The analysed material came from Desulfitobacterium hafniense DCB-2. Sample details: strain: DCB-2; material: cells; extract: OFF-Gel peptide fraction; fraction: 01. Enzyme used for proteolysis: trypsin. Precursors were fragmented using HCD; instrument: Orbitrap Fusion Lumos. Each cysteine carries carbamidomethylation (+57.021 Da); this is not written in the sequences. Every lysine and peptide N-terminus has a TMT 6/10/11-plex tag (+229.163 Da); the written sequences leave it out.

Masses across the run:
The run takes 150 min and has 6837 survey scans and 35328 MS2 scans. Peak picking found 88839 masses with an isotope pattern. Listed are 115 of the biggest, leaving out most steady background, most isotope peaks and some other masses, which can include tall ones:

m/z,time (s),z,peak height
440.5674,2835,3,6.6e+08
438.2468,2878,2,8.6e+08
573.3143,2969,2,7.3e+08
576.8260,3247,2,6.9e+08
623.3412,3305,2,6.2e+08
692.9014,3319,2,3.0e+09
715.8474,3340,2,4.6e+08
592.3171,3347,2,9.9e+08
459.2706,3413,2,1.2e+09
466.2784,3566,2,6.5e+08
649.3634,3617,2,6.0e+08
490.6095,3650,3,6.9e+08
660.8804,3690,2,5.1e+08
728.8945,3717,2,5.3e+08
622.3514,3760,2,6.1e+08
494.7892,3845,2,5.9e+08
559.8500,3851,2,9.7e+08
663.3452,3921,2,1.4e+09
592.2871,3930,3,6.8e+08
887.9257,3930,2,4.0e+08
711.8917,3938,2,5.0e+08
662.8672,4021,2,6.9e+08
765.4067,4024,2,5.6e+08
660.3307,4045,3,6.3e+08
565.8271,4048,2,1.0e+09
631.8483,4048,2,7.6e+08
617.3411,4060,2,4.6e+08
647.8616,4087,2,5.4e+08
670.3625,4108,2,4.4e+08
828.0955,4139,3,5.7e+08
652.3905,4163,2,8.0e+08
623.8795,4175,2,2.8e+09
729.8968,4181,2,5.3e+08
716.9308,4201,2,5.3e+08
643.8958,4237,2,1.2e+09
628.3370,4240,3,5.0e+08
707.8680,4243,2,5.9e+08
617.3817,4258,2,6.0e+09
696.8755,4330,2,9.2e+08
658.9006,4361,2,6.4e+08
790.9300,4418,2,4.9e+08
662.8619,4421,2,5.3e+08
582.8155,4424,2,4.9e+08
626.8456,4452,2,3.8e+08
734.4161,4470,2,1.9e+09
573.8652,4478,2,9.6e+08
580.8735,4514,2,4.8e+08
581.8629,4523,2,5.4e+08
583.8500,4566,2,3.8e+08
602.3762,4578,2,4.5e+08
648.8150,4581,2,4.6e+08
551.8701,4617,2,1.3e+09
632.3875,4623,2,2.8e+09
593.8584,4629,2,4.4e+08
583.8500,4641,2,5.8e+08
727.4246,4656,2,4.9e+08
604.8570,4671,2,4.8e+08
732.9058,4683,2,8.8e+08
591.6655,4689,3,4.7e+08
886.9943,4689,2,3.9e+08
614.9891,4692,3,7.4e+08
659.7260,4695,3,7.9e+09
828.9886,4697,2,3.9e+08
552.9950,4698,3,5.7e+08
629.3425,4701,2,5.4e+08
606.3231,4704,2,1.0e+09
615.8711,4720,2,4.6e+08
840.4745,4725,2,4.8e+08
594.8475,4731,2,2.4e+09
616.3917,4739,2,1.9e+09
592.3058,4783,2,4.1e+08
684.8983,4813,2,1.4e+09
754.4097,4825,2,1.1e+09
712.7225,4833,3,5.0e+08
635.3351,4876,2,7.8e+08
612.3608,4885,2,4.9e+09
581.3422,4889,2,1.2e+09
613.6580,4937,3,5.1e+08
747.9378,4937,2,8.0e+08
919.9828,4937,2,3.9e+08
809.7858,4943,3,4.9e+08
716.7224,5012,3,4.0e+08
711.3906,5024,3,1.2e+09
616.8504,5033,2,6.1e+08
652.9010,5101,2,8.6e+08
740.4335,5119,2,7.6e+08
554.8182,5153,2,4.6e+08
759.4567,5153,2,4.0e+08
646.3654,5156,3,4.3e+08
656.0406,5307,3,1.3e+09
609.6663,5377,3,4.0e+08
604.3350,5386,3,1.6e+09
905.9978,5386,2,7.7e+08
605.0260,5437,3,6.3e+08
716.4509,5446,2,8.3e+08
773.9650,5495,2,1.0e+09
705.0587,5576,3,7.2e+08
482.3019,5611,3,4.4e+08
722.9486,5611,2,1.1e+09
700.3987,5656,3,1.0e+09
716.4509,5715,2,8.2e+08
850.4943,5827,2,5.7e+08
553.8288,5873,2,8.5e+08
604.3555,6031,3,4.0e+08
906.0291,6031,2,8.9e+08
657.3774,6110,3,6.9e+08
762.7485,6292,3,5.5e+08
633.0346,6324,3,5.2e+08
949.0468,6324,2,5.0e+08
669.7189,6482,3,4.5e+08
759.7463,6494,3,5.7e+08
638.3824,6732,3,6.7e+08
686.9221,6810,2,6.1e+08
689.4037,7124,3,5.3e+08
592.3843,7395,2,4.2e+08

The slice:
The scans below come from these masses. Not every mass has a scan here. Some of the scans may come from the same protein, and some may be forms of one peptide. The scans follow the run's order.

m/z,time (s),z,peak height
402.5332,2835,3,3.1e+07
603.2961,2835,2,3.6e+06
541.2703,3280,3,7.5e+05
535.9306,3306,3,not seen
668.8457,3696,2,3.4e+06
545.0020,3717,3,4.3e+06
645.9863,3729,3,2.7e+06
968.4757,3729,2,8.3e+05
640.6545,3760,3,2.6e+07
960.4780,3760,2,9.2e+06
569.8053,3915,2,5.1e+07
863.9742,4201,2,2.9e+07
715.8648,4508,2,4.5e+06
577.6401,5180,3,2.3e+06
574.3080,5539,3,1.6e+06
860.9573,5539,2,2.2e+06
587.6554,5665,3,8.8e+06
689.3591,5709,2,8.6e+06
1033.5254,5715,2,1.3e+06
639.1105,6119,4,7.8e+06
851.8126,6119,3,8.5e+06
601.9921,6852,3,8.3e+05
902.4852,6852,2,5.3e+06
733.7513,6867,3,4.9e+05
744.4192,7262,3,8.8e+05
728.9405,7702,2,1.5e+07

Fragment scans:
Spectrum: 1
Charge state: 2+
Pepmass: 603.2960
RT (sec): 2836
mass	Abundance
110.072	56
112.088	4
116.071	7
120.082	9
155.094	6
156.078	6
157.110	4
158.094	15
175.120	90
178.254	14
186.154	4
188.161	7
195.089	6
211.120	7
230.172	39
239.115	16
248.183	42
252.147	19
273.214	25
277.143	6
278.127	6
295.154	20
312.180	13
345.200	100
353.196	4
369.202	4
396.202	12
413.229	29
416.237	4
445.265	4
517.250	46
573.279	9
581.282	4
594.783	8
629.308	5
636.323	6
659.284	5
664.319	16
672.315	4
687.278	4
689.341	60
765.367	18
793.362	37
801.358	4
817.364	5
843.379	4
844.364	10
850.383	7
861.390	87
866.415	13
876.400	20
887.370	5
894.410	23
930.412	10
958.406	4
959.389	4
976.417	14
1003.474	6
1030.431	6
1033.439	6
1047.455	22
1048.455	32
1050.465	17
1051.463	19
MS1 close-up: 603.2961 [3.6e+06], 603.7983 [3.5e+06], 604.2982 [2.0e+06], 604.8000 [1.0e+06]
Best hit: N[Deamidated]GDFETHR
Certainty: confident, 99%
Protein: Carbonic anhydrase (Dhaf_2660, B8FW74)
Fragment matches:
- 345.200: b1
- 175.120: y1
- 861.390: y7
- 689.341: y5
- 110.072: imm(H)
- 517.250: b3
- 230.172: intact tag
- 793.362: b5
- 413.229: y3
- 894.410: b6
- 876.400: b6-H2O
- 295.154: y2-NH3
- 765.367: a5
- 664.319: b4
- 239.115: TH internal
- 158.094: y1-NH3
- 312.180: y2
- 866.415: a6
- 396.202: y3-NH3
- 844.364: y7-NH3
- 120.082: imm(F)
- 594.783: precursor-NH3^2+
- 211.120: TH-CO internal
- 636.323: a4
- 157.110: y1-H2O
- 672.315: y5-NH3
- 843.379: y7-H2O
- 112.088: imm(R-NH3)

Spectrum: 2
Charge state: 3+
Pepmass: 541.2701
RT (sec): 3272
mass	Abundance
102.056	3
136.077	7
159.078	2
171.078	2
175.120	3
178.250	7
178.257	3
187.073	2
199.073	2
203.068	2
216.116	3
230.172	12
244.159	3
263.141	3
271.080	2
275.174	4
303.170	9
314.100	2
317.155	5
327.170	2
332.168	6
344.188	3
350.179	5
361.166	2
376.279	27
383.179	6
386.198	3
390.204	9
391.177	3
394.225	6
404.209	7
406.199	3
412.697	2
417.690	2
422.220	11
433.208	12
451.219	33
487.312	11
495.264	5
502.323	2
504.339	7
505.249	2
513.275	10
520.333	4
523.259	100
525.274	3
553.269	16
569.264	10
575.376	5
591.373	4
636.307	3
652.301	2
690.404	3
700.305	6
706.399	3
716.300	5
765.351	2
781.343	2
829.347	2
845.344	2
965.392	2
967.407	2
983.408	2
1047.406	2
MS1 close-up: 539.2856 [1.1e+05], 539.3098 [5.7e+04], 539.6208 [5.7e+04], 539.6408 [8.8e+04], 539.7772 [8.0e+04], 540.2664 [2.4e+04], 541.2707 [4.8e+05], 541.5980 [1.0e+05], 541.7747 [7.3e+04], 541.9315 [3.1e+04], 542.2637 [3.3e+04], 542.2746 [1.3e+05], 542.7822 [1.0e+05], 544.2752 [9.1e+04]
Best hit: no confident match

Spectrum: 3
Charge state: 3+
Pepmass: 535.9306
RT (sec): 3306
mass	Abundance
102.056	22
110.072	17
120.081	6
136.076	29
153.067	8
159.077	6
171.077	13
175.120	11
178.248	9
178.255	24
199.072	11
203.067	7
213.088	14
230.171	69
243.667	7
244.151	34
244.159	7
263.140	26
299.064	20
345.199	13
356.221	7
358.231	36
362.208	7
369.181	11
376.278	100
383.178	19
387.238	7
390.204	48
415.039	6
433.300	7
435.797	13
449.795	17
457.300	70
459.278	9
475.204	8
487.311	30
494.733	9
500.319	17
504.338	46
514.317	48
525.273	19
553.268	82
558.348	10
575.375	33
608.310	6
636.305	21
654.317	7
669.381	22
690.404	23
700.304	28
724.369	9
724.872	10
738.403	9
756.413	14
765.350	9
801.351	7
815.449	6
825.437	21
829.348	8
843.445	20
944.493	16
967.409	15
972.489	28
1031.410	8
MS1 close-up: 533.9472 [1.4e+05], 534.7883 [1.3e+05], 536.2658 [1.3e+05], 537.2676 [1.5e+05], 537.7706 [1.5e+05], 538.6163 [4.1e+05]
Best hit: CYM[Oxidation]ESDAQK
Certainty: confident, 99%
Protein: Mycofactocin maturase MftC (Dhaf_3352, B8G2M0)
Fragment matches:
- 376.278: y1
- 553.268: b2
- 230.171: intact tag
- 390.204: b1
- 504.338: y2
- 575.375: y3
- 487.311: y2-NH3
- 136.076: imm(Y)
- 700.304: b3
- 690.404: y4
- 102.056: imm(E)
- 636.305: b3-CH4SO
- 525.273: a2
- 967.409: b6-CH4SO
- 558.348: y3-NH3
- 765.350: b4-CH4SO
- 829.348: b4
- 1031.410: b6
- 244.159: y2-NH3^2+
- 801.351: a4
- 362.208: a1

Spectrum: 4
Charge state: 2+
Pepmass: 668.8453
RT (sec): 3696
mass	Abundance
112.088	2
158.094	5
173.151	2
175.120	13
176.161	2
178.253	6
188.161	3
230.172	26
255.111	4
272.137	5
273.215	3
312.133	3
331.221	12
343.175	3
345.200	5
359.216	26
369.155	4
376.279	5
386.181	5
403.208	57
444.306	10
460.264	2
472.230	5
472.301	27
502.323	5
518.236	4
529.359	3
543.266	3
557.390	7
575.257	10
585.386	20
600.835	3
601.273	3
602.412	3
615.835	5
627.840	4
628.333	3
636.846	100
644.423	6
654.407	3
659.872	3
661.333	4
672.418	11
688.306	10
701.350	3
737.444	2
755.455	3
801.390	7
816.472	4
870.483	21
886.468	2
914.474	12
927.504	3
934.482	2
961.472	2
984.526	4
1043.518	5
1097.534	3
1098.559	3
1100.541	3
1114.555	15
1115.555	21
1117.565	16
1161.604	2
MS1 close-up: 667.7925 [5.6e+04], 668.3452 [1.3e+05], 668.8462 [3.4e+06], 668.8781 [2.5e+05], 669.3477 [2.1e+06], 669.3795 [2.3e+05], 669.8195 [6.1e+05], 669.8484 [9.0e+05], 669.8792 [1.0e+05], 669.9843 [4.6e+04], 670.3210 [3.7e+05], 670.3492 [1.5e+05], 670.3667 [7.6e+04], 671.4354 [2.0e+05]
Best hit: ELISM[Oxidation]N[Deamidated]GGNR
Certainty: confident, 99%
Protein: Mycofactocin maturase MftC (Dhaf_3352, B8G2M0)
Fragment matches:
- 636.846: precursor-CH4SO^2+
- 403.208: y4
- 472.301: b2
- 230.172: intact tag
- 359.216: b1
- 870.483: b6-CH4SO
- 585.386: b3
- 175.120: y1
- 914.474: y9-CH4SO
- 331.221: a1
- 672.418: b4
- 444.306: a2
- 688.306: y7-CH4SO
- 801.390: y8-CH4SO
- 557.390: a3
- 644.423: a4
- 386.181: y4-NH3
- 158.094: y1-NH3
- 272.137: y2-NH3
- 518.236: y5
- 984.526: b8-CH4SO
- 654.407: b4-H2O
- 601.273: y6-CH4SO
- 755.455: b5-CH4SO
- 927.504: b7-CH4SO
- 934.482: b6
- 112.088: imm(R-NH3)

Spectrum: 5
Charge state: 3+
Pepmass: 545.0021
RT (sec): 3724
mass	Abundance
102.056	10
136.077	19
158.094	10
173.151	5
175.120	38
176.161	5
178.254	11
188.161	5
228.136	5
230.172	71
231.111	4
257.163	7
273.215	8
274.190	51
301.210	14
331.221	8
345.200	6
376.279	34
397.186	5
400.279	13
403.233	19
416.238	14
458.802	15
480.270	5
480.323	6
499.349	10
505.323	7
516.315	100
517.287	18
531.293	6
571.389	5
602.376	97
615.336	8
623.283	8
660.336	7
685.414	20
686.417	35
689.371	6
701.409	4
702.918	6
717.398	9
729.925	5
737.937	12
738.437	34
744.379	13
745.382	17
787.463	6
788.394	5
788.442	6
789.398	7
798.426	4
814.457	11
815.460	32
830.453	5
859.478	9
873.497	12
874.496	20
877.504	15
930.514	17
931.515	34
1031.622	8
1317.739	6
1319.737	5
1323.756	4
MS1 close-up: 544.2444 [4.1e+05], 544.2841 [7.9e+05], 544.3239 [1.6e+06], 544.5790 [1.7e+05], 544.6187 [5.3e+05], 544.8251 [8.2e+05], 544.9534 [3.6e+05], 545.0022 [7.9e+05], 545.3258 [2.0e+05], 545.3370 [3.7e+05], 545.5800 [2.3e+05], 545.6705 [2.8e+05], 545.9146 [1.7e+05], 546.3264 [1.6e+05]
Best hit: TLKDDPEK
Certainty: confident, 99%
Protein: Mycofactocin maturase MftC (Dhaf_3352, B8G2M0)
Fragment matches:
- 516.315: b5^2+
- 602.376: y3
- 230.172: intact tag
- 376.279: y1
- 458.802: b4^2+
- 102.056: imm(E)
- 717.398: y4
- 1031.622: b5
- 331.221: b1
- 505.323: y2
- 701.409: LKDD internal

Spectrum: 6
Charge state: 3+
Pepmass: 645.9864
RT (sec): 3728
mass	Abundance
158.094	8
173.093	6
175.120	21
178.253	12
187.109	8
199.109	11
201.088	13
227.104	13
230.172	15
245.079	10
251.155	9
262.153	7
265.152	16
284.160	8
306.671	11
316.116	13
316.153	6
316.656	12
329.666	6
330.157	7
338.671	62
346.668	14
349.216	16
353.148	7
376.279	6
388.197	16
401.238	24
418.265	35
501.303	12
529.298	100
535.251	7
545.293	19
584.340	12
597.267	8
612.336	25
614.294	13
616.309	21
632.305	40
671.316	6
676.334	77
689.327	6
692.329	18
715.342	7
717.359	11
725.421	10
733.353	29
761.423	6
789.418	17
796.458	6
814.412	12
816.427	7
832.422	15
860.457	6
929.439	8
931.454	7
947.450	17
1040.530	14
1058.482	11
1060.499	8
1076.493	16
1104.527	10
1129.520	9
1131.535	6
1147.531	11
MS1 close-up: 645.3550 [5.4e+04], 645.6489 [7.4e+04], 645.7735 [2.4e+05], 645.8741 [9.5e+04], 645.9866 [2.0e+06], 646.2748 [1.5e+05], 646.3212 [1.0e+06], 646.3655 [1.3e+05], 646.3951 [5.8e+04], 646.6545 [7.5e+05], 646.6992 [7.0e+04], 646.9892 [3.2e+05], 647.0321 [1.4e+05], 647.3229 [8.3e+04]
Best hit: GNQM[Oxidation]IAEDVTP[Oxidation]EQSR
Certainty: unlikely, 35%
Protein: Mycofactocin maturase MftC (Dhaf_3352, B8G2M0), if the peptide is right
Fragment matches:
- 529.298: b3
- 676.334: b4
- 632.305: y5
- 733.353: y6
- 612.336: b4-CH4SO
- 401.238: b2
- 175.120: y1
- 947.450: y8
- 789.418: b5
- 1076.493: y9
- 230.172: intact tag
- 832.422: y7
- 1040.530: b8-CH4SO
- 614.294: y5-H2O
- 316.116: AED internal
- 201.088: AE internal
- 316.656: y5^2+
- 501.303: a3
- 814.412: y7-H2O
- 1147.531: y10
- 1058.482: y9-H2O
- 1104.527: b8
- 725.421: b5-CH4SO
- 245.079: ED internal
- 1129.520: y10-H2O
- 158.094: y1-NH3
- 929.439: y8-H2O
- 262.153: y2
- 715.342: y6-H2O
- 761.423: a5
- 860.457: b6
- 796.458: b6-CH4SO
- 173.093: AE-CO internal
- 316.153: DVT internal

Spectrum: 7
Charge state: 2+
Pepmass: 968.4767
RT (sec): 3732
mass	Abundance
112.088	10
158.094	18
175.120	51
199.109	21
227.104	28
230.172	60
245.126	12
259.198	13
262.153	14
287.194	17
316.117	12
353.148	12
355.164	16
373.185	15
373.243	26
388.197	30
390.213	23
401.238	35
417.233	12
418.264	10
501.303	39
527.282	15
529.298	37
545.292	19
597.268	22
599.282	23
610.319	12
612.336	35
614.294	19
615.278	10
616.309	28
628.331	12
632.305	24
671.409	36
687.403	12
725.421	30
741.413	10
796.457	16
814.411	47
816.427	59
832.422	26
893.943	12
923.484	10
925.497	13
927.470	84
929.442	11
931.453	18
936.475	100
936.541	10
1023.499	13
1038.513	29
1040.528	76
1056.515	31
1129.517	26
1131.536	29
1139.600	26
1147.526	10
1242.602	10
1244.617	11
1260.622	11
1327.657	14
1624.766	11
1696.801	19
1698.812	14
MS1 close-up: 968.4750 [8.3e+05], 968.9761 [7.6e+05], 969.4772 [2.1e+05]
Best hit: GNQM[Oxidation]IAEDVTP[Oxidation]EQSR
Certainty: possible, 60%
Protein: Mycofactocin maturase MftC (Dhaf_3352, B8G2M0), if the peptide is right
Fragment matches:
- 936.475: precursor-CH4SO^2+
- 1040.528: b8-CH4SO
- 230.172: intact tag
- 175.120: y1
- 814.411: y7-H2O
- 501.303: a3
- 529.298: b3
- 612.336: b4-CH4SO
- 401.238: b2
- 725.421: b5-CH4SO
- 1139.600: b9-CH4SO
- 373.243: a2
- 1129.517: y10-H2O
- 832.422: y7
- 632.305: y5
- 390.213: y3
- 614.294: y5-H2O
- 158.094: y1-NH3
- 287.194: b1
- 796.457: b6-CH4SO
- 373.185: y3-NH3
- 262.153: y2
- 259.198: a1
- 925.497: b7-CH4SO
- 245.126: y2-NH3
- 316.117: AED internal
- 1260.622: y11
- 929.442: y8-H2O
- 1147.526: y10
- 615.278: y5-NH3
- 1242.602: y11-H2O
- 112.088: imm(R-NH3)

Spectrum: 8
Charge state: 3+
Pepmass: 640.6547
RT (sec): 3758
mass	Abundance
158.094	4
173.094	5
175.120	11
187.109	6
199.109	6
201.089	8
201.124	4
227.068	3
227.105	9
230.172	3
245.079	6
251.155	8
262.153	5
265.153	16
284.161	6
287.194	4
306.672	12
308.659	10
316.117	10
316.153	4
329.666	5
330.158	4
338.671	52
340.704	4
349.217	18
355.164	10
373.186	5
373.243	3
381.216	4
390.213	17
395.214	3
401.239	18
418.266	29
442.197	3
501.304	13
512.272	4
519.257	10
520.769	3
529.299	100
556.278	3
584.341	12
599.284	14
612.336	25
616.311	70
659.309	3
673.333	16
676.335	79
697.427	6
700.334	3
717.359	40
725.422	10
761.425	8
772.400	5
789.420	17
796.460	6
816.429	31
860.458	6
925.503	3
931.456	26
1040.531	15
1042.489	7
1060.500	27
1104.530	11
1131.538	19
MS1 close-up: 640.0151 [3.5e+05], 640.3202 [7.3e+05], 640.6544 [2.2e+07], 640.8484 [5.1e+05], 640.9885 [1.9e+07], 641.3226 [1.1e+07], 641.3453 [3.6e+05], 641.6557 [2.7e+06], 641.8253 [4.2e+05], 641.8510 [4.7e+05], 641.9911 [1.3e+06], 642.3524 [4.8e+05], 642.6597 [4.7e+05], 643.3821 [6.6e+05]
Best hit: GNQM[Oxidation]IAEDVTPEQSR
Certainty: confident, 99%
Protein: Mycofactocin maturase MftC (Dhaf_3352, B8G2M0)
Fragment matches:
- 529.299: b3
- 676.335: b4
- 616.311: y5
- 717.359: y6
- 816.429: y7
- 1060.500: y9
- 931.456: y8
- 612.336: b4-CH4SO
- 1131.538: y10
- 401.239: b2
- 789.420: b5
- 390.213: y3
- 1040.531: b8-CH4SO
- 599.284: y5-NH3
- 501.304: a3
- 175.120: y1
- 1104.530: b8
- 308.659: y5^2+
- 725.422: b5-CH4SO
- 316.117: AED internal
- 355.164: PEQ internal
- 519.257: y4
- 227.105: PE internal
- 201.089: AE internal
- 761.425: a5
- 1042.489: y9-H2O
- 245.079: ED internal
- 796.460: b6-CH4SO
- 860.458: b6
- 199.109: TP internal
- 262.153: y2
- 373.186: y3-NH3
- 772.400: b5-NH3
- 173.094: AE-CO internal
- 158.094: y1-NH3
- 316.153: DVT internal
- 287.194: b1
- 512.272: b3-NH3
- 201.124: VT internal
- 230.172: intact tag
- 925.503: b7-CH4SO
- 373.243: a2
- 227.068: ED-H2O internal
- 659.309: b4-NH3
- 700.334: y6-NH3
- 442.197: PEQS internal

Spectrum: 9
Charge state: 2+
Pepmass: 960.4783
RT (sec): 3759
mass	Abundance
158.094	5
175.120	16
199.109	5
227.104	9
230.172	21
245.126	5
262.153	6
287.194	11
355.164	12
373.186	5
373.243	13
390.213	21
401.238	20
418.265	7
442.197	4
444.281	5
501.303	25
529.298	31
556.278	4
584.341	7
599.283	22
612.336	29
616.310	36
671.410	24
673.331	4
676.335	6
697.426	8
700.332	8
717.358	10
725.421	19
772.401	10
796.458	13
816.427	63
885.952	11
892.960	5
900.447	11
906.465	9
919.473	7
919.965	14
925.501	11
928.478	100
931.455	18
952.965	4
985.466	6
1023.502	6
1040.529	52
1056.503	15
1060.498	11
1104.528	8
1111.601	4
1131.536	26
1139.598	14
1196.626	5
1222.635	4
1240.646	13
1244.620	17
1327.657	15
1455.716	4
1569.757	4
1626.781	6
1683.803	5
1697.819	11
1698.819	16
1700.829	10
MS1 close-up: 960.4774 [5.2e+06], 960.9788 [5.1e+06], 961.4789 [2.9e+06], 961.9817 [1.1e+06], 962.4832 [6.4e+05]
The same neutral mass as scan 8, in a different charge state and at about the same time. Recurring here: that scan's y2, y3, y5, y6, y7, y8, y9 and y10.
Best hit: GNQM[Oxidation]IAEDVTPEQSR
Certainty: confident, 99%
Protein: Mycofactocin maturase MftC (Dhaf_3352, B8G2M0)
Fragment matches:
- 928.478: precursor-CH4SO^2+
- 816.427: y7
- 1040.529: b8-CH4SO
- 616.310: y5
- 529.298: b3
- 612.336: b4-CH4SO
- 1131.536: y10
- 501.303: a3
- 599.283: y5-NH3
- 230.172: intact tag
- 390.213: y3
- 401.238: b2
- 725.421: b5-CH4SO
- 931.455: y8
- 1244.620: y11
- 175.120: y1
- 1327.657: y12-CH4SO
- 1139.598: b9-CH4SO
- 796.458: b6-CH4SO
- 373.243: a2
- 1240.646: b10-CH4SO
- 355.164: PEQ internal
- 925.501: b7-CH4SO
- 1060.498: y9
- 287.194: b1
- 717.358: y6
- 227.104: PE internal
- 700.332: y6-NH3
- 1104.528: b8
- 676.335: b4
- 262.153: y2
- 199.109: TP internal
- 245.126: y2-NH3
- 158.094: y1-NH3
- 373.186: y3-NH3
- 442.197: PEQS internal
- 1569.757: y14-CH4SO
- 1455.716: y13-CH4SO

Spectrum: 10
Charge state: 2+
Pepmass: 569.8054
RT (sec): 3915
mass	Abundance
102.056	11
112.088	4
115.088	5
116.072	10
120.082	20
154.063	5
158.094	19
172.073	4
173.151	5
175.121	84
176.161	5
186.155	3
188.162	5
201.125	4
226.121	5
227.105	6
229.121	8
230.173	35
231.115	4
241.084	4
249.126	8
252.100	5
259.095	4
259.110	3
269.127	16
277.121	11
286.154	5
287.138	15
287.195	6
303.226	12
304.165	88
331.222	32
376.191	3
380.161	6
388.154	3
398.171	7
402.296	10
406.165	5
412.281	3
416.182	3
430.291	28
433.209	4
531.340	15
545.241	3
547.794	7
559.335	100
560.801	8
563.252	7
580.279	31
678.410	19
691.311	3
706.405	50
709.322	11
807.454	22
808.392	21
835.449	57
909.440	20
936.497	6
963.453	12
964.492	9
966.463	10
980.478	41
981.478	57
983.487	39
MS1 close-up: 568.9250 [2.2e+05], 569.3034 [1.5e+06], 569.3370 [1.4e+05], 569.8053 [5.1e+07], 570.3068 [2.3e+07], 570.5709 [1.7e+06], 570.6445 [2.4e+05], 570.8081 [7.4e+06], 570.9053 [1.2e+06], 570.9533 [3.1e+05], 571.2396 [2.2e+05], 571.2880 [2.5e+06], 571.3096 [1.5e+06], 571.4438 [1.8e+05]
Best hit: TIDFEER
Certainty: confident, 98%
Protein: Mycofactocin maturase MftC (Dhaf_3352, B8G2M0)
Fragment matches:
- 559.335: b3
- 304.165: y2
- 175.121: y1
- 835.449: b5
- 706.405: b4
- 230.173: intact tag
- 331.222: b1
- 580.279: y4
- 807.454: a5
- 808.392: y6
- 120.082: imm(F)
- 158.094: y1-NH3
- 678.410: a4
- 531.340: a3
- 287.138: y2-NH3
- 303.226: a1
- 102.056: imm(E)
- 277.121: FE internal
- 964.492: b6
- 249.126: FE-CO internal
- 229.121: ID internal
- 560.801: precursor-H2O^2+
- 563.252: y4-NH3
- 936.497: a6
- 406.165: FEE internal
- 286.154: y2-H2O
- 112.088: imm(R-NH3)
- 241.084: EE-H2O internal
- 433.209: y3
- 201.125: ID-CO internal
- 259.095: EE internal
- 416.182: y3-NH3
- 388.154: FEE-H2O internal
- 259.110: FE-H2O internal
- 376.191: IDF internal

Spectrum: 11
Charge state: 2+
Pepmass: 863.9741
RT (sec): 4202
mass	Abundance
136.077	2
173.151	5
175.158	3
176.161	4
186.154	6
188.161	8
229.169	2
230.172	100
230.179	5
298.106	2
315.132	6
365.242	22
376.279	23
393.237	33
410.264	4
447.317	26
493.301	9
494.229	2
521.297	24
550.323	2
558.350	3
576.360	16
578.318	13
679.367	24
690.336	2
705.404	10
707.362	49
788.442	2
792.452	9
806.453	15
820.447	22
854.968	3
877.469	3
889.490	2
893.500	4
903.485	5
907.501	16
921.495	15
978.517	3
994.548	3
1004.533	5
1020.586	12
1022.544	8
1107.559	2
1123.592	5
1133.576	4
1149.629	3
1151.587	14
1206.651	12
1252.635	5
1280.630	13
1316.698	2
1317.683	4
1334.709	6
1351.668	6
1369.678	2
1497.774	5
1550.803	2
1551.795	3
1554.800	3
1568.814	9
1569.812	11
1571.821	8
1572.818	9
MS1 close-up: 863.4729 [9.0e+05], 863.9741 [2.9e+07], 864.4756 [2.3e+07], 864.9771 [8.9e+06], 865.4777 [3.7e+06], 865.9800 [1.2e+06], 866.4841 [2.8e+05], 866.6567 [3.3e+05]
Best hit: YQGELTTEEAK
Certainty: confident, 99%
Protein: Mycofactocin maturase MftC (Dhaf_3352, B8G2M0)
Fragment matches:
- 230.172: intact tag
- 707.362: b4
- 393.237: b1
- 447.317: y2
- 521.297: b2
- 679.367: a4
- 376.279: y1
- 820.447: b5
- 365.242: a1
- 576.360: y3
- 907.501: y6
- 921.495: b6
- 806.453: y5
- 1151.587: b8
- 1280.630: b9
- 578.318: b3
- 1206.651: y9
- 1020.586: y7
- 705.404: y4
- 493.301: a2
- 792.452: a5
- 1022.544: b7
- 1334.709: y10
- 1351.668: b10
- 315.132: QGE internal
- 1004.533: b7-H2O
- 1123.592: a8
- 1252.635: a9
- 903.485: b6-H2O
- 1133.576: b8-H2O
- 1317.683: y10-NH3
- 893.500: a6
- 994.548: a7
- 1149.629: y8
- 558.350: y3-H2O
- 854.968: precursor-H2O^2+
- 889.490: y6-H2O
- 1316.698: y10-H2O
- 136.077: imm(Y)
- 550.323: a3
- 690.336: b4-NH3
- 788.442: y5-H2O

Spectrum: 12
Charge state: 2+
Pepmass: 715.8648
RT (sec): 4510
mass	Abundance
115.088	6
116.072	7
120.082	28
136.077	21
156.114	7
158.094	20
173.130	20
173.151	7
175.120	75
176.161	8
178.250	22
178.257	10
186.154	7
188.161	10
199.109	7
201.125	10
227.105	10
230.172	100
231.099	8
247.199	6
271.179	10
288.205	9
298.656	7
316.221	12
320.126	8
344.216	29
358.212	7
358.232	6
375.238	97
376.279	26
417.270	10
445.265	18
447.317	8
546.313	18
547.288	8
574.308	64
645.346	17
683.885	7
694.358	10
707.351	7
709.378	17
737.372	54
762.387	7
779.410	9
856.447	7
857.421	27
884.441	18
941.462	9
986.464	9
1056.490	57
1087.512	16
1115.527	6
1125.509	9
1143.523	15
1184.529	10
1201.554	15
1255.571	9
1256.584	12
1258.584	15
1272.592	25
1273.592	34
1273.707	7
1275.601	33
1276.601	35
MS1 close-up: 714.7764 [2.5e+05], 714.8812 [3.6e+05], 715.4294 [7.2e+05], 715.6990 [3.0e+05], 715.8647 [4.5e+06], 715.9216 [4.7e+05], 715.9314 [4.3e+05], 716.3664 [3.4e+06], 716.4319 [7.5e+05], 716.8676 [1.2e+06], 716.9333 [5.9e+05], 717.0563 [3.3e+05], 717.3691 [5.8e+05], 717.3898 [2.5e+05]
Best hit: NTEYFGDSLR
Certainty: confident, 99%
Protein: Mycofactocin maturase MftC (Dhaf_3352, B8G2M0)
Fragment matches:
- 230.172: intact tag
- 375.238: y3
- 175.120: y1
- 574.308: b3
- 1056.490: b7
- 737.372: b4
- 344.216: b1
- 120.082: imm(F)
- 857.421: y7
- 136.077: imm(Y)
- 173.130: SL-CO internal
- 158.094: y1-NH3
- 546.313: a3
- 884.441: b5
- 445.265: b2
- 709.378: a4
- 1087.512: y9
- 1143.523: b8
- 316.221: a1
- 417.270: a2
- 694.358: y6
- 271.179: y2-NH3
- 201.125: SL internal
- 941.462: b6
- 288.205: y2
- 986.464: y8
- 1125.509: b8-H2O
- 547.288: y5
- 320.126: FGD internal
- 231.099: TE internal
- 707.351: precursor-NH3^2+
- 358.212: y3-NH3
- 856.447: a5
- 1115.527: a8

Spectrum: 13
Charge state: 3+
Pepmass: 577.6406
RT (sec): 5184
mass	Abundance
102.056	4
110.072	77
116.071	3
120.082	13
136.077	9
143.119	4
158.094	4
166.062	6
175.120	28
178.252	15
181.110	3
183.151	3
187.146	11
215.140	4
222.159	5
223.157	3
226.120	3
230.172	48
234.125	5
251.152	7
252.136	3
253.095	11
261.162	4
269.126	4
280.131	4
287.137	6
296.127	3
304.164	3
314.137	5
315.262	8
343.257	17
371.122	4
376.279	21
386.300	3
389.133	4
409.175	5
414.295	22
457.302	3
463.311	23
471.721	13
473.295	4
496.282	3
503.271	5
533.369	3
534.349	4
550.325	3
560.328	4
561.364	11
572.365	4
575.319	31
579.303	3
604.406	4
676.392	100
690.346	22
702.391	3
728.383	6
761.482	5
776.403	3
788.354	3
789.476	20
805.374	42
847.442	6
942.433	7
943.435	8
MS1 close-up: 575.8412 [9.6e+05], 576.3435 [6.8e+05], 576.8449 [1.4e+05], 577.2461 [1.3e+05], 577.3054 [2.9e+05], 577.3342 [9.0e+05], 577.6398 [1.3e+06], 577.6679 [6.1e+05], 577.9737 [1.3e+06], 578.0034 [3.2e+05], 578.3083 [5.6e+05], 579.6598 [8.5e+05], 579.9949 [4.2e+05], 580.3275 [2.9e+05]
Best hit: LAFDLHDDGTIER
Certainty: confident, 99%
Protein: Flagellin (Dhaf_4167, B8FTT3)
Fragment matches:
- 676.392: b4
- 110.072: imm(H)
- 230.172: intact tag
- 805.374: y7
- 575.319: y5
- 175.120: y1
- 690.346: y6
- 414.295: b2
- 789.476: b5
- 343.257: b1
- 471.721: y8^2+
- 120.082: imm(F)
- 561.364: b3
- 187.146: TI-CO internal
- 253.095: HD internal
- 315.262: a1
- 943.435: y8 isotope
- 251.152: LH internal
- 942.433: y8
- 287.137: y2-NH3
- 761.482: a5
- 158.094: y1-NH3
- 102.056: imm(E)
- 215.140: TI internal
- 389.133: DDGT internal
- 223.157: LH-CO internal
- 386.300: a2
- 304.164: y2
- 533.369: a3
- 788.354: y7-NH3

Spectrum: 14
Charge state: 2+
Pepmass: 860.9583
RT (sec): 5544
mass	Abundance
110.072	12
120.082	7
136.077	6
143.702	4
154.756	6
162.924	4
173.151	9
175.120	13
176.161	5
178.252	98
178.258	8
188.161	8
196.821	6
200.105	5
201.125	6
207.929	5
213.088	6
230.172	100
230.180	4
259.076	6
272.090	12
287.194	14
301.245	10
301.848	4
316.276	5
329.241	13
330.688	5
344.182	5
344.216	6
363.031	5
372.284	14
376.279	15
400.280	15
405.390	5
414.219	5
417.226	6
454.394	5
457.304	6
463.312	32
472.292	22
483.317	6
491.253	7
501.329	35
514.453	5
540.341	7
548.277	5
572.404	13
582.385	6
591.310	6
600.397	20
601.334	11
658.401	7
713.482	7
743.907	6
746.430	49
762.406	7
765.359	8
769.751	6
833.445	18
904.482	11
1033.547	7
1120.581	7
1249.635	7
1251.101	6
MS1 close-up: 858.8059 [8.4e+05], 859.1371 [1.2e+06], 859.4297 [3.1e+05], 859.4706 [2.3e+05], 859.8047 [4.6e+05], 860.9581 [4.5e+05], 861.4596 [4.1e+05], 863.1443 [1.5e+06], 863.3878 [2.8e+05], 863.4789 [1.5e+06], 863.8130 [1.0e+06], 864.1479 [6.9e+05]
Best hit: VLSEFAEDEPTVR
Certainty: probable, 90%
Protein: Carbonic anhydrase (Dhaf_2660, B8FW74)
Fragment matches:
- 230.172: intact tag
- 472.292: y4
- 175.120: y1
- 329.241: b1
- 601.334: y5
- 301.245: a1
- 1249.635: b9
- 120.082: imm(F)
- 658.401: b4
- 1120.581: b8

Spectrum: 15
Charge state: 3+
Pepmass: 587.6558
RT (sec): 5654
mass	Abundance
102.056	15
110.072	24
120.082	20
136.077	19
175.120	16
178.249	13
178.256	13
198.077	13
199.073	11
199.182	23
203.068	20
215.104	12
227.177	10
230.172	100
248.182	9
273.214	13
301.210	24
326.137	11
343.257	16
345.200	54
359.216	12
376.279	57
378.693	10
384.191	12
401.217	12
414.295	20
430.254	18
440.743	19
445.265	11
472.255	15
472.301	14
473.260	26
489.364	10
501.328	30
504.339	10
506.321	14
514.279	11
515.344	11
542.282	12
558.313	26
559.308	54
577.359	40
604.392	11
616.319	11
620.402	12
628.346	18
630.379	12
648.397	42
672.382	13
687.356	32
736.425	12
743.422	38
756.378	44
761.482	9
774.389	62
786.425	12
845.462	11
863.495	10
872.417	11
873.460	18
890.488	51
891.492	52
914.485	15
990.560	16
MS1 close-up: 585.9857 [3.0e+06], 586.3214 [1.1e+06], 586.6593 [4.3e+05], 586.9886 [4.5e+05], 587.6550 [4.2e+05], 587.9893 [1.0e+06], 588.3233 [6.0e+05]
Best hit: not identified

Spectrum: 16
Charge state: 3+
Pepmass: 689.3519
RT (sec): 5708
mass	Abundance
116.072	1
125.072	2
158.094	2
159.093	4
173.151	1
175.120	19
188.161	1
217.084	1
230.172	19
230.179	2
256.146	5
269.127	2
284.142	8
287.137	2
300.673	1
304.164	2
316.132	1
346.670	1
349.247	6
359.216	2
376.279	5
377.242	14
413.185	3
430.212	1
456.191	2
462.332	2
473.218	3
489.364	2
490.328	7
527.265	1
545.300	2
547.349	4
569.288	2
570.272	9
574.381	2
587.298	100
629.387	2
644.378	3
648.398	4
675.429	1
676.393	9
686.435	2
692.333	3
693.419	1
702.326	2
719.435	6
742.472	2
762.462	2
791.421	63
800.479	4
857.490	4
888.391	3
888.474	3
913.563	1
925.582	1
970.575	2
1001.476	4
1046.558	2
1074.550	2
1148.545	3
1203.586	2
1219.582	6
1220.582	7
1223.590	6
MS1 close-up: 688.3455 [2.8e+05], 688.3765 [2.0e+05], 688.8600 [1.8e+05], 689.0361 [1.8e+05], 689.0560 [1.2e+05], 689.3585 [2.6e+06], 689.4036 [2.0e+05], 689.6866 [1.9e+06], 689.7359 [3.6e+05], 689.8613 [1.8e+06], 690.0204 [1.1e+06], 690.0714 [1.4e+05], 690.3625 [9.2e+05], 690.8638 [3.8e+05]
Best hit: EWM[Oxidation]M[Oxidation]EQINVVEQLR
Certainty: probable, 90%
Protein: Carbonic anhydrase (Dhaf_2660, B8FW74)
Fragment matches:
- 230.172: intact tag
- 175.120: y1
- 159.093: imm(W)
- 857.490: y7
- 692.333: b3
- 644.378: y5
- 158.094: y1-NH3
- 970.575: y8
- 545.300: b2
- 359.216: b1
Another precursor seems to contribute: FLGEDPWER [z=2] - y2 304.164, b2 490.328, b3 547.349, y4 587.298, b4 676.393, y5 702.326, b5 791.421, y7 888.391, b6 888.474, y8 1001.476, b7 1074.550

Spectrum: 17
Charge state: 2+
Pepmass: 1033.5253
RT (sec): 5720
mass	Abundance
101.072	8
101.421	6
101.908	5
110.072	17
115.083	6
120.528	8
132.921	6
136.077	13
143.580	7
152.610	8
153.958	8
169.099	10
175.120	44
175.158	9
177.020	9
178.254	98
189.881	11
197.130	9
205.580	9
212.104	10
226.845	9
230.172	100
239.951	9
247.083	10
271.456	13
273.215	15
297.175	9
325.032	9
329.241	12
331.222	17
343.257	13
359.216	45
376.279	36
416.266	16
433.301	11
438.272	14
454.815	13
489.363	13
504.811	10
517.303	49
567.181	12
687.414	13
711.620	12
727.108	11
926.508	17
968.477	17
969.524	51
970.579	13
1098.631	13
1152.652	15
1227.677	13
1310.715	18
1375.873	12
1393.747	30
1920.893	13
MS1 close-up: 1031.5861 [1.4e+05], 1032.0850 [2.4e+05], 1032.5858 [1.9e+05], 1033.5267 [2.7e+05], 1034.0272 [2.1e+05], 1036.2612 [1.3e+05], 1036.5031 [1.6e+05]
Same neutral mass as scan 16, in a different charge state and at about the same time. The peaks in common include that scan's b1, y1 and y8.
Best hit: EWM[Oxidation]M[Oxidation]EQINVVEQLR
Certainty: probable, 90%
Protein: Carbonic anhydrase (Dhaf_2660, B8FW74)
Fragment matches:
- 230.172: intact tag
- 517.303: a2
- 359.216: b1
- 175.120: y1
- 1310.715: y11-CH4SO
- 331.222: a1
- 416.266: y3
- 1098.631: y9
- 1227.677: y10
- 970.579: y8
- 101.072: imm(Q)

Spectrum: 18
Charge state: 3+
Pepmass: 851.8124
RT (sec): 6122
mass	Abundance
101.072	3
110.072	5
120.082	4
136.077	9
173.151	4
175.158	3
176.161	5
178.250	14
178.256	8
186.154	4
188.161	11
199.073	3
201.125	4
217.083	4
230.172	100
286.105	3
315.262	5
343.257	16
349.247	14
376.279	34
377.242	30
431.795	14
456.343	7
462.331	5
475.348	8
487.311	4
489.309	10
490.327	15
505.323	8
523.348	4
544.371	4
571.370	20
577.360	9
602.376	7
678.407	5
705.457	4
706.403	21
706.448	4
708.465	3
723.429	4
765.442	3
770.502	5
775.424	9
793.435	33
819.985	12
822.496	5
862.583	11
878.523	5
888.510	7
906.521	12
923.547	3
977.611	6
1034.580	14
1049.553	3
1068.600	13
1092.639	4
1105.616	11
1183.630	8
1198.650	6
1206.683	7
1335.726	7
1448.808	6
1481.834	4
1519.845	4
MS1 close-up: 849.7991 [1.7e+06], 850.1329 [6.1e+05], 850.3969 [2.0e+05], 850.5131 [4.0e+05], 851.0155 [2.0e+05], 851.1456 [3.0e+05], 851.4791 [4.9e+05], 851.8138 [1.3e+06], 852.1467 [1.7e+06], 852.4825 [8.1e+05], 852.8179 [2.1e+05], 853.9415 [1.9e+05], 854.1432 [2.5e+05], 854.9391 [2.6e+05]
Best hit: FLSESIQALENDDKEK
Certainty: confident, 99%
Protein: Flagellar secretion chaperone FliS (Dhaf_4165, B8FTT1)
Fragment matches:
- 230.172: intact tag
- 376.279: y1
- 793.435: b5
- 377.242: b1
- 706.403: b4
- 490.327: b2
- 349.247: a1
- 1034.580: b7
- 431.795: y3^2+
- 906.521: b6
- 862.583: y3
- 1105.616: b8
- 489.309: y4^2+
- 775.424: b5-H2O
- 577.360: b3
- 505.323: y2
- 1206.683: y6
- 1335.726: y7
- 888.510: b6-H2O
- 1448.808: y8
- 977.611: y4
- 878.523: a6
- 678.407: a4
- 462.331: a2
- 1519.845: y9
- 217.083: SE internal
- 487.311: y2-H2O
- 201.125: LS internal
- 120.082: imm(F)
- 1092.639: y5
- 199.073: SE-H2O internal
- 765.442: a5
- 101.072: imm(Q)

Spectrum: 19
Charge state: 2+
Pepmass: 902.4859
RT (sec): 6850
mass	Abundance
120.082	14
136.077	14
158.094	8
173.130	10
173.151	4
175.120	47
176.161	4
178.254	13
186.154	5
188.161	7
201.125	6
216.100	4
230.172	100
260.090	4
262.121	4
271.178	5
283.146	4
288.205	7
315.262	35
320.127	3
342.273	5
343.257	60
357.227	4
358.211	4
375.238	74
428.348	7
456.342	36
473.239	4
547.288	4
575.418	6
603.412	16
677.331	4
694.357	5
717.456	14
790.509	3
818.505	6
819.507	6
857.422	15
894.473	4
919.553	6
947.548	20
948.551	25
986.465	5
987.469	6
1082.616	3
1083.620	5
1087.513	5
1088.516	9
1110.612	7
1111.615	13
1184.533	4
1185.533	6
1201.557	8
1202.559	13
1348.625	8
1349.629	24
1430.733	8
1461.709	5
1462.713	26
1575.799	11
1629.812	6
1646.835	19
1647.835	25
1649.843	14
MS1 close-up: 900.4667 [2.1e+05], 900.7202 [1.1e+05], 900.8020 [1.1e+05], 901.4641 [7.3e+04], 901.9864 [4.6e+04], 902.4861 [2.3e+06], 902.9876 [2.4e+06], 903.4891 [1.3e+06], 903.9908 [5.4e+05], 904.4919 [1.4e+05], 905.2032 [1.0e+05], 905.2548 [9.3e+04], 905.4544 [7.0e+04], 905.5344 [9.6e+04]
Compared with scan 12, this peptide measures about 373.24 Da heavier. Shared peaks include scan 12's y1, y2, y3, y5, y6, y7, y8 and y9. Shifted by that mass: scan 12's b1 to 717.456 (b4 here), b2 to 818.505 (b5 here), b3 to 947.548 (b6 here), b4 to 1110.612 (b7 here).
Best hit: LLFNTEYFGDSLR
Certainty: confident, 99%
Protein: Mycofactocin maturase MftC (Dhaf_3352, B8G2M0)
Fragment matches:
- 230.172: intact tag
- 375.238: y3
- 343.257: b1
- 175.120: y1
- 456.342: b2
- 315.262: a1
- 947.548: b6
- 603.412: b3
- 857.422: y7
- 120.082: imm(F)
- 717.456: b4
- 136.077: imm(Y)
- 173.130: SL-CO internal
- 158.094: y1-NH3
- 1348.625: y11
- 1201.557: y10
- 428.348: a2
- 1110.612: b7
- 288.205: y2
- 819.507: b5 isotope
- 987.469: y8 isotope
- 818.505: b5
- 1185.533: y10-NH3 isotope
- 575.418: a3
- 201.125: SL internal
- 919.553: a6
- 986.465: y8
- 271.178: y2-NH3
- 1461.709: y12
- 1087.513: y9
- 694.357: y6
- 1184.533: y10-NH3
- 547.288: y5
- 677.331: y6-NH3
- 216.100: NT internal
- 358.211: y3-NH3
- 357.227: y3-H2O
- 262.121: FN internal
- 260.090: GDS internal
- 473.239: y4-NH3
- 320.127: FGD internal
- 1082.616: a7
- 790.509: a5

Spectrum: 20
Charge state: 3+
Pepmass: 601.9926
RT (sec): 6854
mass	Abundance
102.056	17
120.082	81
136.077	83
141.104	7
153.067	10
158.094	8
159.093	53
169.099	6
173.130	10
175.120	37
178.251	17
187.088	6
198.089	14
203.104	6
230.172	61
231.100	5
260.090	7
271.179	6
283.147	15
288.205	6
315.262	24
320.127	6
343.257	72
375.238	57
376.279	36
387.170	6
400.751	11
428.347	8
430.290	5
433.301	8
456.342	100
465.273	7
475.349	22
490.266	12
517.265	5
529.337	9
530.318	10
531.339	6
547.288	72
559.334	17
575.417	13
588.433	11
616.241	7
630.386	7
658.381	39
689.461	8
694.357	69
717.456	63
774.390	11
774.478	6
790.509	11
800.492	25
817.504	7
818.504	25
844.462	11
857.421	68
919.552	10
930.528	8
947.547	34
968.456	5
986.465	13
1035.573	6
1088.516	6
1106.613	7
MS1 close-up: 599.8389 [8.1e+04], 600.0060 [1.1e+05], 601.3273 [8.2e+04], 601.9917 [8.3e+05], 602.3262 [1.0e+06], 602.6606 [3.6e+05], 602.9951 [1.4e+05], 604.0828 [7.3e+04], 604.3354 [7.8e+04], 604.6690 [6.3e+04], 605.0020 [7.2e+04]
The same neutral mass as scan 19, at another charge and at about the same time. Shared peaks include scan 19's b6, y1, y2, y3, y5, y6, y7 and y8.
Best hit: LLFNTEYFGDSLR
Certainty: confident, 99%
Protein: Mycofactocin maturase MftC (Dhaf_3352, B8G2M0)
Fragment matches:
- 456.342: b2
- 136.077: imm(Y)
- 120.082: imm(F)
- 547.288: y5
- 343.257: b1
- 694.357: y6
- 857.421: y7
- 717.456: b4
- 230.172: intact tag
- 375.238: y3
- 175.120: y1
- 947.547: b6
- 800.492: b5-H2O
- 818.504: b5
- 315.262: a1
- 102.056: imm(E)
- 575.417: a3
- 986.465: y8
- 490.266: y4
- 790.509: a5
- 919.552: a6
- 428.347: a2
- 689.461: a4
- 158.094: y1-NH3
- 930.528: b6-NH3
- 260.090: GDS internal
- 203.104: TE-CO internal
- 288.205: y2
- 320.127: FGD internal
- 271.179: y2-NH3
- 231.100: TE internal
- 968.456: y8-H2O

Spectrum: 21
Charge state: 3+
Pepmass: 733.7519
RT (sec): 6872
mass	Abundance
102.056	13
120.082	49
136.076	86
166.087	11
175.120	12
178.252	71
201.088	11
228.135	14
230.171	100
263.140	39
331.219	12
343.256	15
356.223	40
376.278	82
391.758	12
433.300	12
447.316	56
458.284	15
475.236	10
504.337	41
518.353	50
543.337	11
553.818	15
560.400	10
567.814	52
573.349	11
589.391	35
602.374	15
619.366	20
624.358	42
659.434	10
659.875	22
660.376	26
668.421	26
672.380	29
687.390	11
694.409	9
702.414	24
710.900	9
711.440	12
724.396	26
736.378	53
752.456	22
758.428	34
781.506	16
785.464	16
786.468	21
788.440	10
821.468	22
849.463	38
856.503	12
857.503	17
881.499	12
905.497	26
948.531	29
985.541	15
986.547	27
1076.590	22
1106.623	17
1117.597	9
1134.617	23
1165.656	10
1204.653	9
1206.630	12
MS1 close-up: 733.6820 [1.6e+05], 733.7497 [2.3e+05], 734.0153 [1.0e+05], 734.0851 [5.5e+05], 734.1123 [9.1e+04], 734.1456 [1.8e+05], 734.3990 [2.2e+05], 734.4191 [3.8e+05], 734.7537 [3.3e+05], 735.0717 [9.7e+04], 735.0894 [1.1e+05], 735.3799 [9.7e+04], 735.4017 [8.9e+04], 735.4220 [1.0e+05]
Best hit: IRPDFFELAEYAAAK
Certainty: confident, 99%
Protein: Mycofactocin maturase MftC (Dhaf_3352, B8G2M0)
Fragment matches:
- 230.171: intact tag
- 136.076: imm(Y)
- 376.278: y1
- 447.316: y2
- 567.814: b7^2+
- 518.353: y3
- 120.082: imm(F)
- 624.358: b8^2+
- 356.223: b4^2+
- 589.391: y4
- 660.376: b9^2+ isotope
- 724.396: b10^2+
- 1134.617: b7
- 659.875: b9^2+
- 752.456: y5
- 1106.623: a7
- 343.256: b1
- 102.056: imm(E)
- 711.440: b4
- 881.499: y6
- 201.088: AE internal
- 694.409: b4-NH3
- 1117.597: b7-NH3

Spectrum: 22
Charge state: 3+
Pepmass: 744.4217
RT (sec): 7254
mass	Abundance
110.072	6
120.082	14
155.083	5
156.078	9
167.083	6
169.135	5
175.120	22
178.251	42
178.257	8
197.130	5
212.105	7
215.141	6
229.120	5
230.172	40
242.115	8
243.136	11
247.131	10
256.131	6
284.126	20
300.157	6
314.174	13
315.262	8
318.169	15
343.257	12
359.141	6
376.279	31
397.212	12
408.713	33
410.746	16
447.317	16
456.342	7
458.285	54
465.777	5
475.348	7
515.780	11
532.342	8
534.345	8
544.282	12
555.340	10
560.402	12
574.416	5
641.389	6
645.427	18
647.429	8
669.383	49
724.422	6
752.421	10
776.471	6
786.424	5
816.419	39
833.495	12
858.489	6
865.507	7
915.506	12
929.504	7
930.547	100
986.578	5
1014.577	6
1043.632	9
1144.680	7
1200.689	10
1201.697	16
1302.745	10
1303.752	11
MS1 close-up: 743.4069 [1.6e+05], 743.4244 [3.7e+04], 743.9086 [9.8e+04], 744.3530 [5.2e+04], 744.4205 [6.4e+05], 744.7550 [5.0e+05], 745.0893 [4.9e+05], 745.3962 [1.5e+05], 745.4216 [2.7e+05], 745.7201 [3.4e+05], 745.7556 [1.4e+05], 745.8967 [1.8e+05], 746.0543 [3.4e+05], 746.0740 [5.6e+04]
Best hit: IDPNM[Oxidation]ITGTLPGELFIVR
Certainty: confident, 99%
Protein: Carbonic anhydrase (Dhaf_2660, B8FW74)
Fragment matches:
- 930.547: y8
- 458.285: b2
- 669.383: b4
- 230.172: intact tag
- 816.419: b5
- 175.120: y1
- 284.126: PGE internal
- 1201.697: y11
- 120.082: imm(F)
- 397.212: LPGE internal
- 343.257: b1
- 833.495: y7
- 544.282: PGELF internal
- 1303.752: y12 isotope
- 243.136: EL internal
- 555.340: b3
- 1302.745: y12
- 752.421: b5-CH4SO
- 1043.632: y9
- 534.345: y4
- 647.429: y5
- 315.262: a1
- 929.504: b6
- 1144.680: y10
- 865.507: b6-CH4SO
- 212.105: PN internal
- 300.157: GEL internal
- 776.471: y6
- 215.141: IT internal
- 359.141: PNM[Oxidation] internal
- 641.389: a4
- 465.777: y8^2+
- 155.083: PG internal
- 197.130: IT-H2O internal

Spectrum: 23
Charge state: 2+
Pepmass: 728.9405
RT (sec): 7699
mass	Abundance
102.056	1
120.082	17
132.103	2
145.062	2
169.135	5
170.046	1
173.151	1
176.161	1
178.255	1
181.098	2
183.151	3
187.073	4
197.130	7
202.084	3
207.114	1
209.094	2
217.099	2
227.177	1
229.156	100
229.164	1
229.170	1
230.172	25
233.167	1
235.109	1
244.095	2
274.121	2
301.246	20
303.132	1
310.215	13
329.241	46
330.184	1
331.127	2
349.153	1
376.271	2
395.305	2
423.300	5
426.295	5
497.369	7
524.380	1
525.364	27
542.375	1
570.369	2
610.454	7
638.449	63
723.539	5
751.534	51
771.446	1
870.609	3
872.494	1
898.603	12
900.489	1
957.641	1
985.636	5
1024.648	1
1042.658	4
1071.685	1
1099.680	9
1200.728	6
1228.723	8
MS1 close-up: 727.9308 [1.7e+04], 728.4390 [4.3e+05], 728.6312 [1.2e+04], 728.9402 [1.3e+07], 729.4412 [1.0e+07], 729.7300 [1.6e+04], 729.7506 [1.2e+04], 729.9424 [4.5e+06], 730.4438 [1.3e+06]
Best hit: VPVLLFSGGEPL
Certainty: confident, 99%
Protein: Mycofactocin maturase MftC (Dhaf_3352, B8G2M0)
Fragment matches:
- 229.156: y2
- 638.449: b4
- 751.534: b5
- 329.241: b1
- 525.364: b3
- 230.172: intact tag
- 301.246: a1
- 120.082: imm(F)
- 310.215: PVL internal
- 898.603: b6
- 1099.680: b9
- 1228.723: b10
- 610.454: a4
- 197.130: PV internal
- 497.369: a3
- 1200.728: a10
- 985.636: b7
- 426.295: b2
- 423.300: PVLL internal
- 169.135: PV-CO internal
- 723.539: a5
- 187.073: GE internal
- 1042.658: b8
- 870.609: a6
- 202.084: SGG internal
- 244.095: GGE internal
- 331.127: SGGE internal
- 132.103: y1
- 570.369: PVLLF internal
- 145.062: SG internal
- 217.099: FS-H2O internal
- 102.056: imm(E)
- 349.153: FSGG internal
- 235.109: FS internal
- 1024.648: b8-H2O
- 227.177: LL internal
- 957.641: a7
- 1071.685: a9
- 207.114: FS-CO internal

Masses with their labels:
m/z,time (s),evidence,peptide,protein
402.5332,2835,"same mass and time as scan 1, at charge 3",N[Deamidated]GDFETHR,Carbonic anhydrase (B8FW74)
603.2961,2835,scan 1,N[Deamidated]GDFETHR,Carbonic anhydrase (B8FW74)
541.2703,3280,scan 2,no label,-
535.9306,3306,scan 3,CYM[Oxidation]ESDAQK,Mycofactocin maturase MftC (B8G2M0)
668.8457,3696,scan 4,ELISM[Oxidation]N[Deamidated]GGNR,Mycofactocin maturase MftC (B8G2M0)
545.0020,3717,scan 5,TLKDDPEK,Mycofactocin maturase MftC (B8G2M0)
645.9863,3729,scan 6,GNQM[Oxidation]IAEDVTP[Oxidation]EQSR (only a guess),"Mycofactocin maturase MftC (B8G2M0), if the peptide is right"
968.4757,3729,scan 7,GNQM[Oxidation]IAEDVTP[Oxidation]EQSR (uncertain),"Mycofactocin maturase MftC (B8G2M0), if the peptide is right"
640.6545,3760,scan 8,GNQM[Oxidation]IAEDVTPEQSR,Mycofactocin maturase MftC (B8G2M0)
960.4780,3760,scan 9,GNQM[Oxidation]IAEDVTPEQSR,Mycofactocin maturase MftC (B8G2M0)
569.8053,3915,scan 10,TIDFEER,Mycofactocin maturase MftC (B8G2M0)
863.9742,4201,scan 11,YQGELTTEEAK,Mycofactocin maturase MftC (B8G2M0)
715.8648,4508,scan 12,NTEYFGDSLR,Mycofactocin maturase MftC (B8G2M0)
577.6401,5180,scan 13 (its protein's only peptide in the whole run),LAFDLHDDGTIER,Flagellin (B8FTT3) (rests on one peptide)
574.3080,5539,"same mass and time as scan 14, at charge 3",VLSEFAEDEPTVR,Carbonic anhydrase (B8FW74)
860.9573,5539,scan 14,VLSEFAEDEPTVR,Carbonic anhydrase (B8FW74)
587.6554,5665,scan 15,no label,-
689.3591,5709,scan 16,EWM[Oxidation]M[Oxidation]EQINVVEQLR,Carbonic anhydrase (B8FW74)
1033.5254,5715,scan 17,EWM[Oxidation]M[Oxidation]EQINVVEQLR,Carbonic anhydrase (B8FW74)
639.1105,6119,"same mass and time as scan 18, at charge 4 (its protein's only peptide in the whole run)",FLSESIQALENDDKEK,Flagellar secretion chaperone FliS (B8FTT1) (rests on one peptide)
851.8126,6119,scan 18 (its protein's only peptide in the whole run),FLSESIQALENDDKEK,Flagellar secretion chaperone FliS (B8FTT1) (rests on one peptide)
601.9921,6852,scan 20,LLFNTEYFGDSLR,Mycofactocin maturase MftC (B8G2M0)
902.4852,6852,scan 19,LLFNTEYFGDSLR,Mycofactocin maturase MftC (B8G2M0)
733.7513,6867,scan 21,IRPDFFELAEYAAAK,Mycofactocin maturase MftC (B8G2M0)
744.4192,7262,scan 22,IDPNM[Oxidation]ITGTLPGELFIVR,Carbonic anhydrase (B8FW74)
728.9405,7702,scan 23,VPVLLFSGGEPL,Mycofactocin maturase MftC (B8G2M0)

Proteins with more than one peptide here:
- Scans 1, 14, 16, 17 and 22: 4 peptides of Carbonic anhydrase (Dhaf_2660, B8FW74). These scans cover residues 15-22, 46-63 and 138-164 of its 213 residues.
- Scans 3, 4, 5, 8, 9, 10, 11, 12, 19, 20, 21 and 23: 10 peptides of Mycofactocin maturase MftC (Dhaf_3352, B8G2M0). These scans cover residues 7-19, 54-73, 84-110, 217-231, 241-247, 269-276 and 282-291 of its 391 residues. Scans 6 and 7 may belong here too.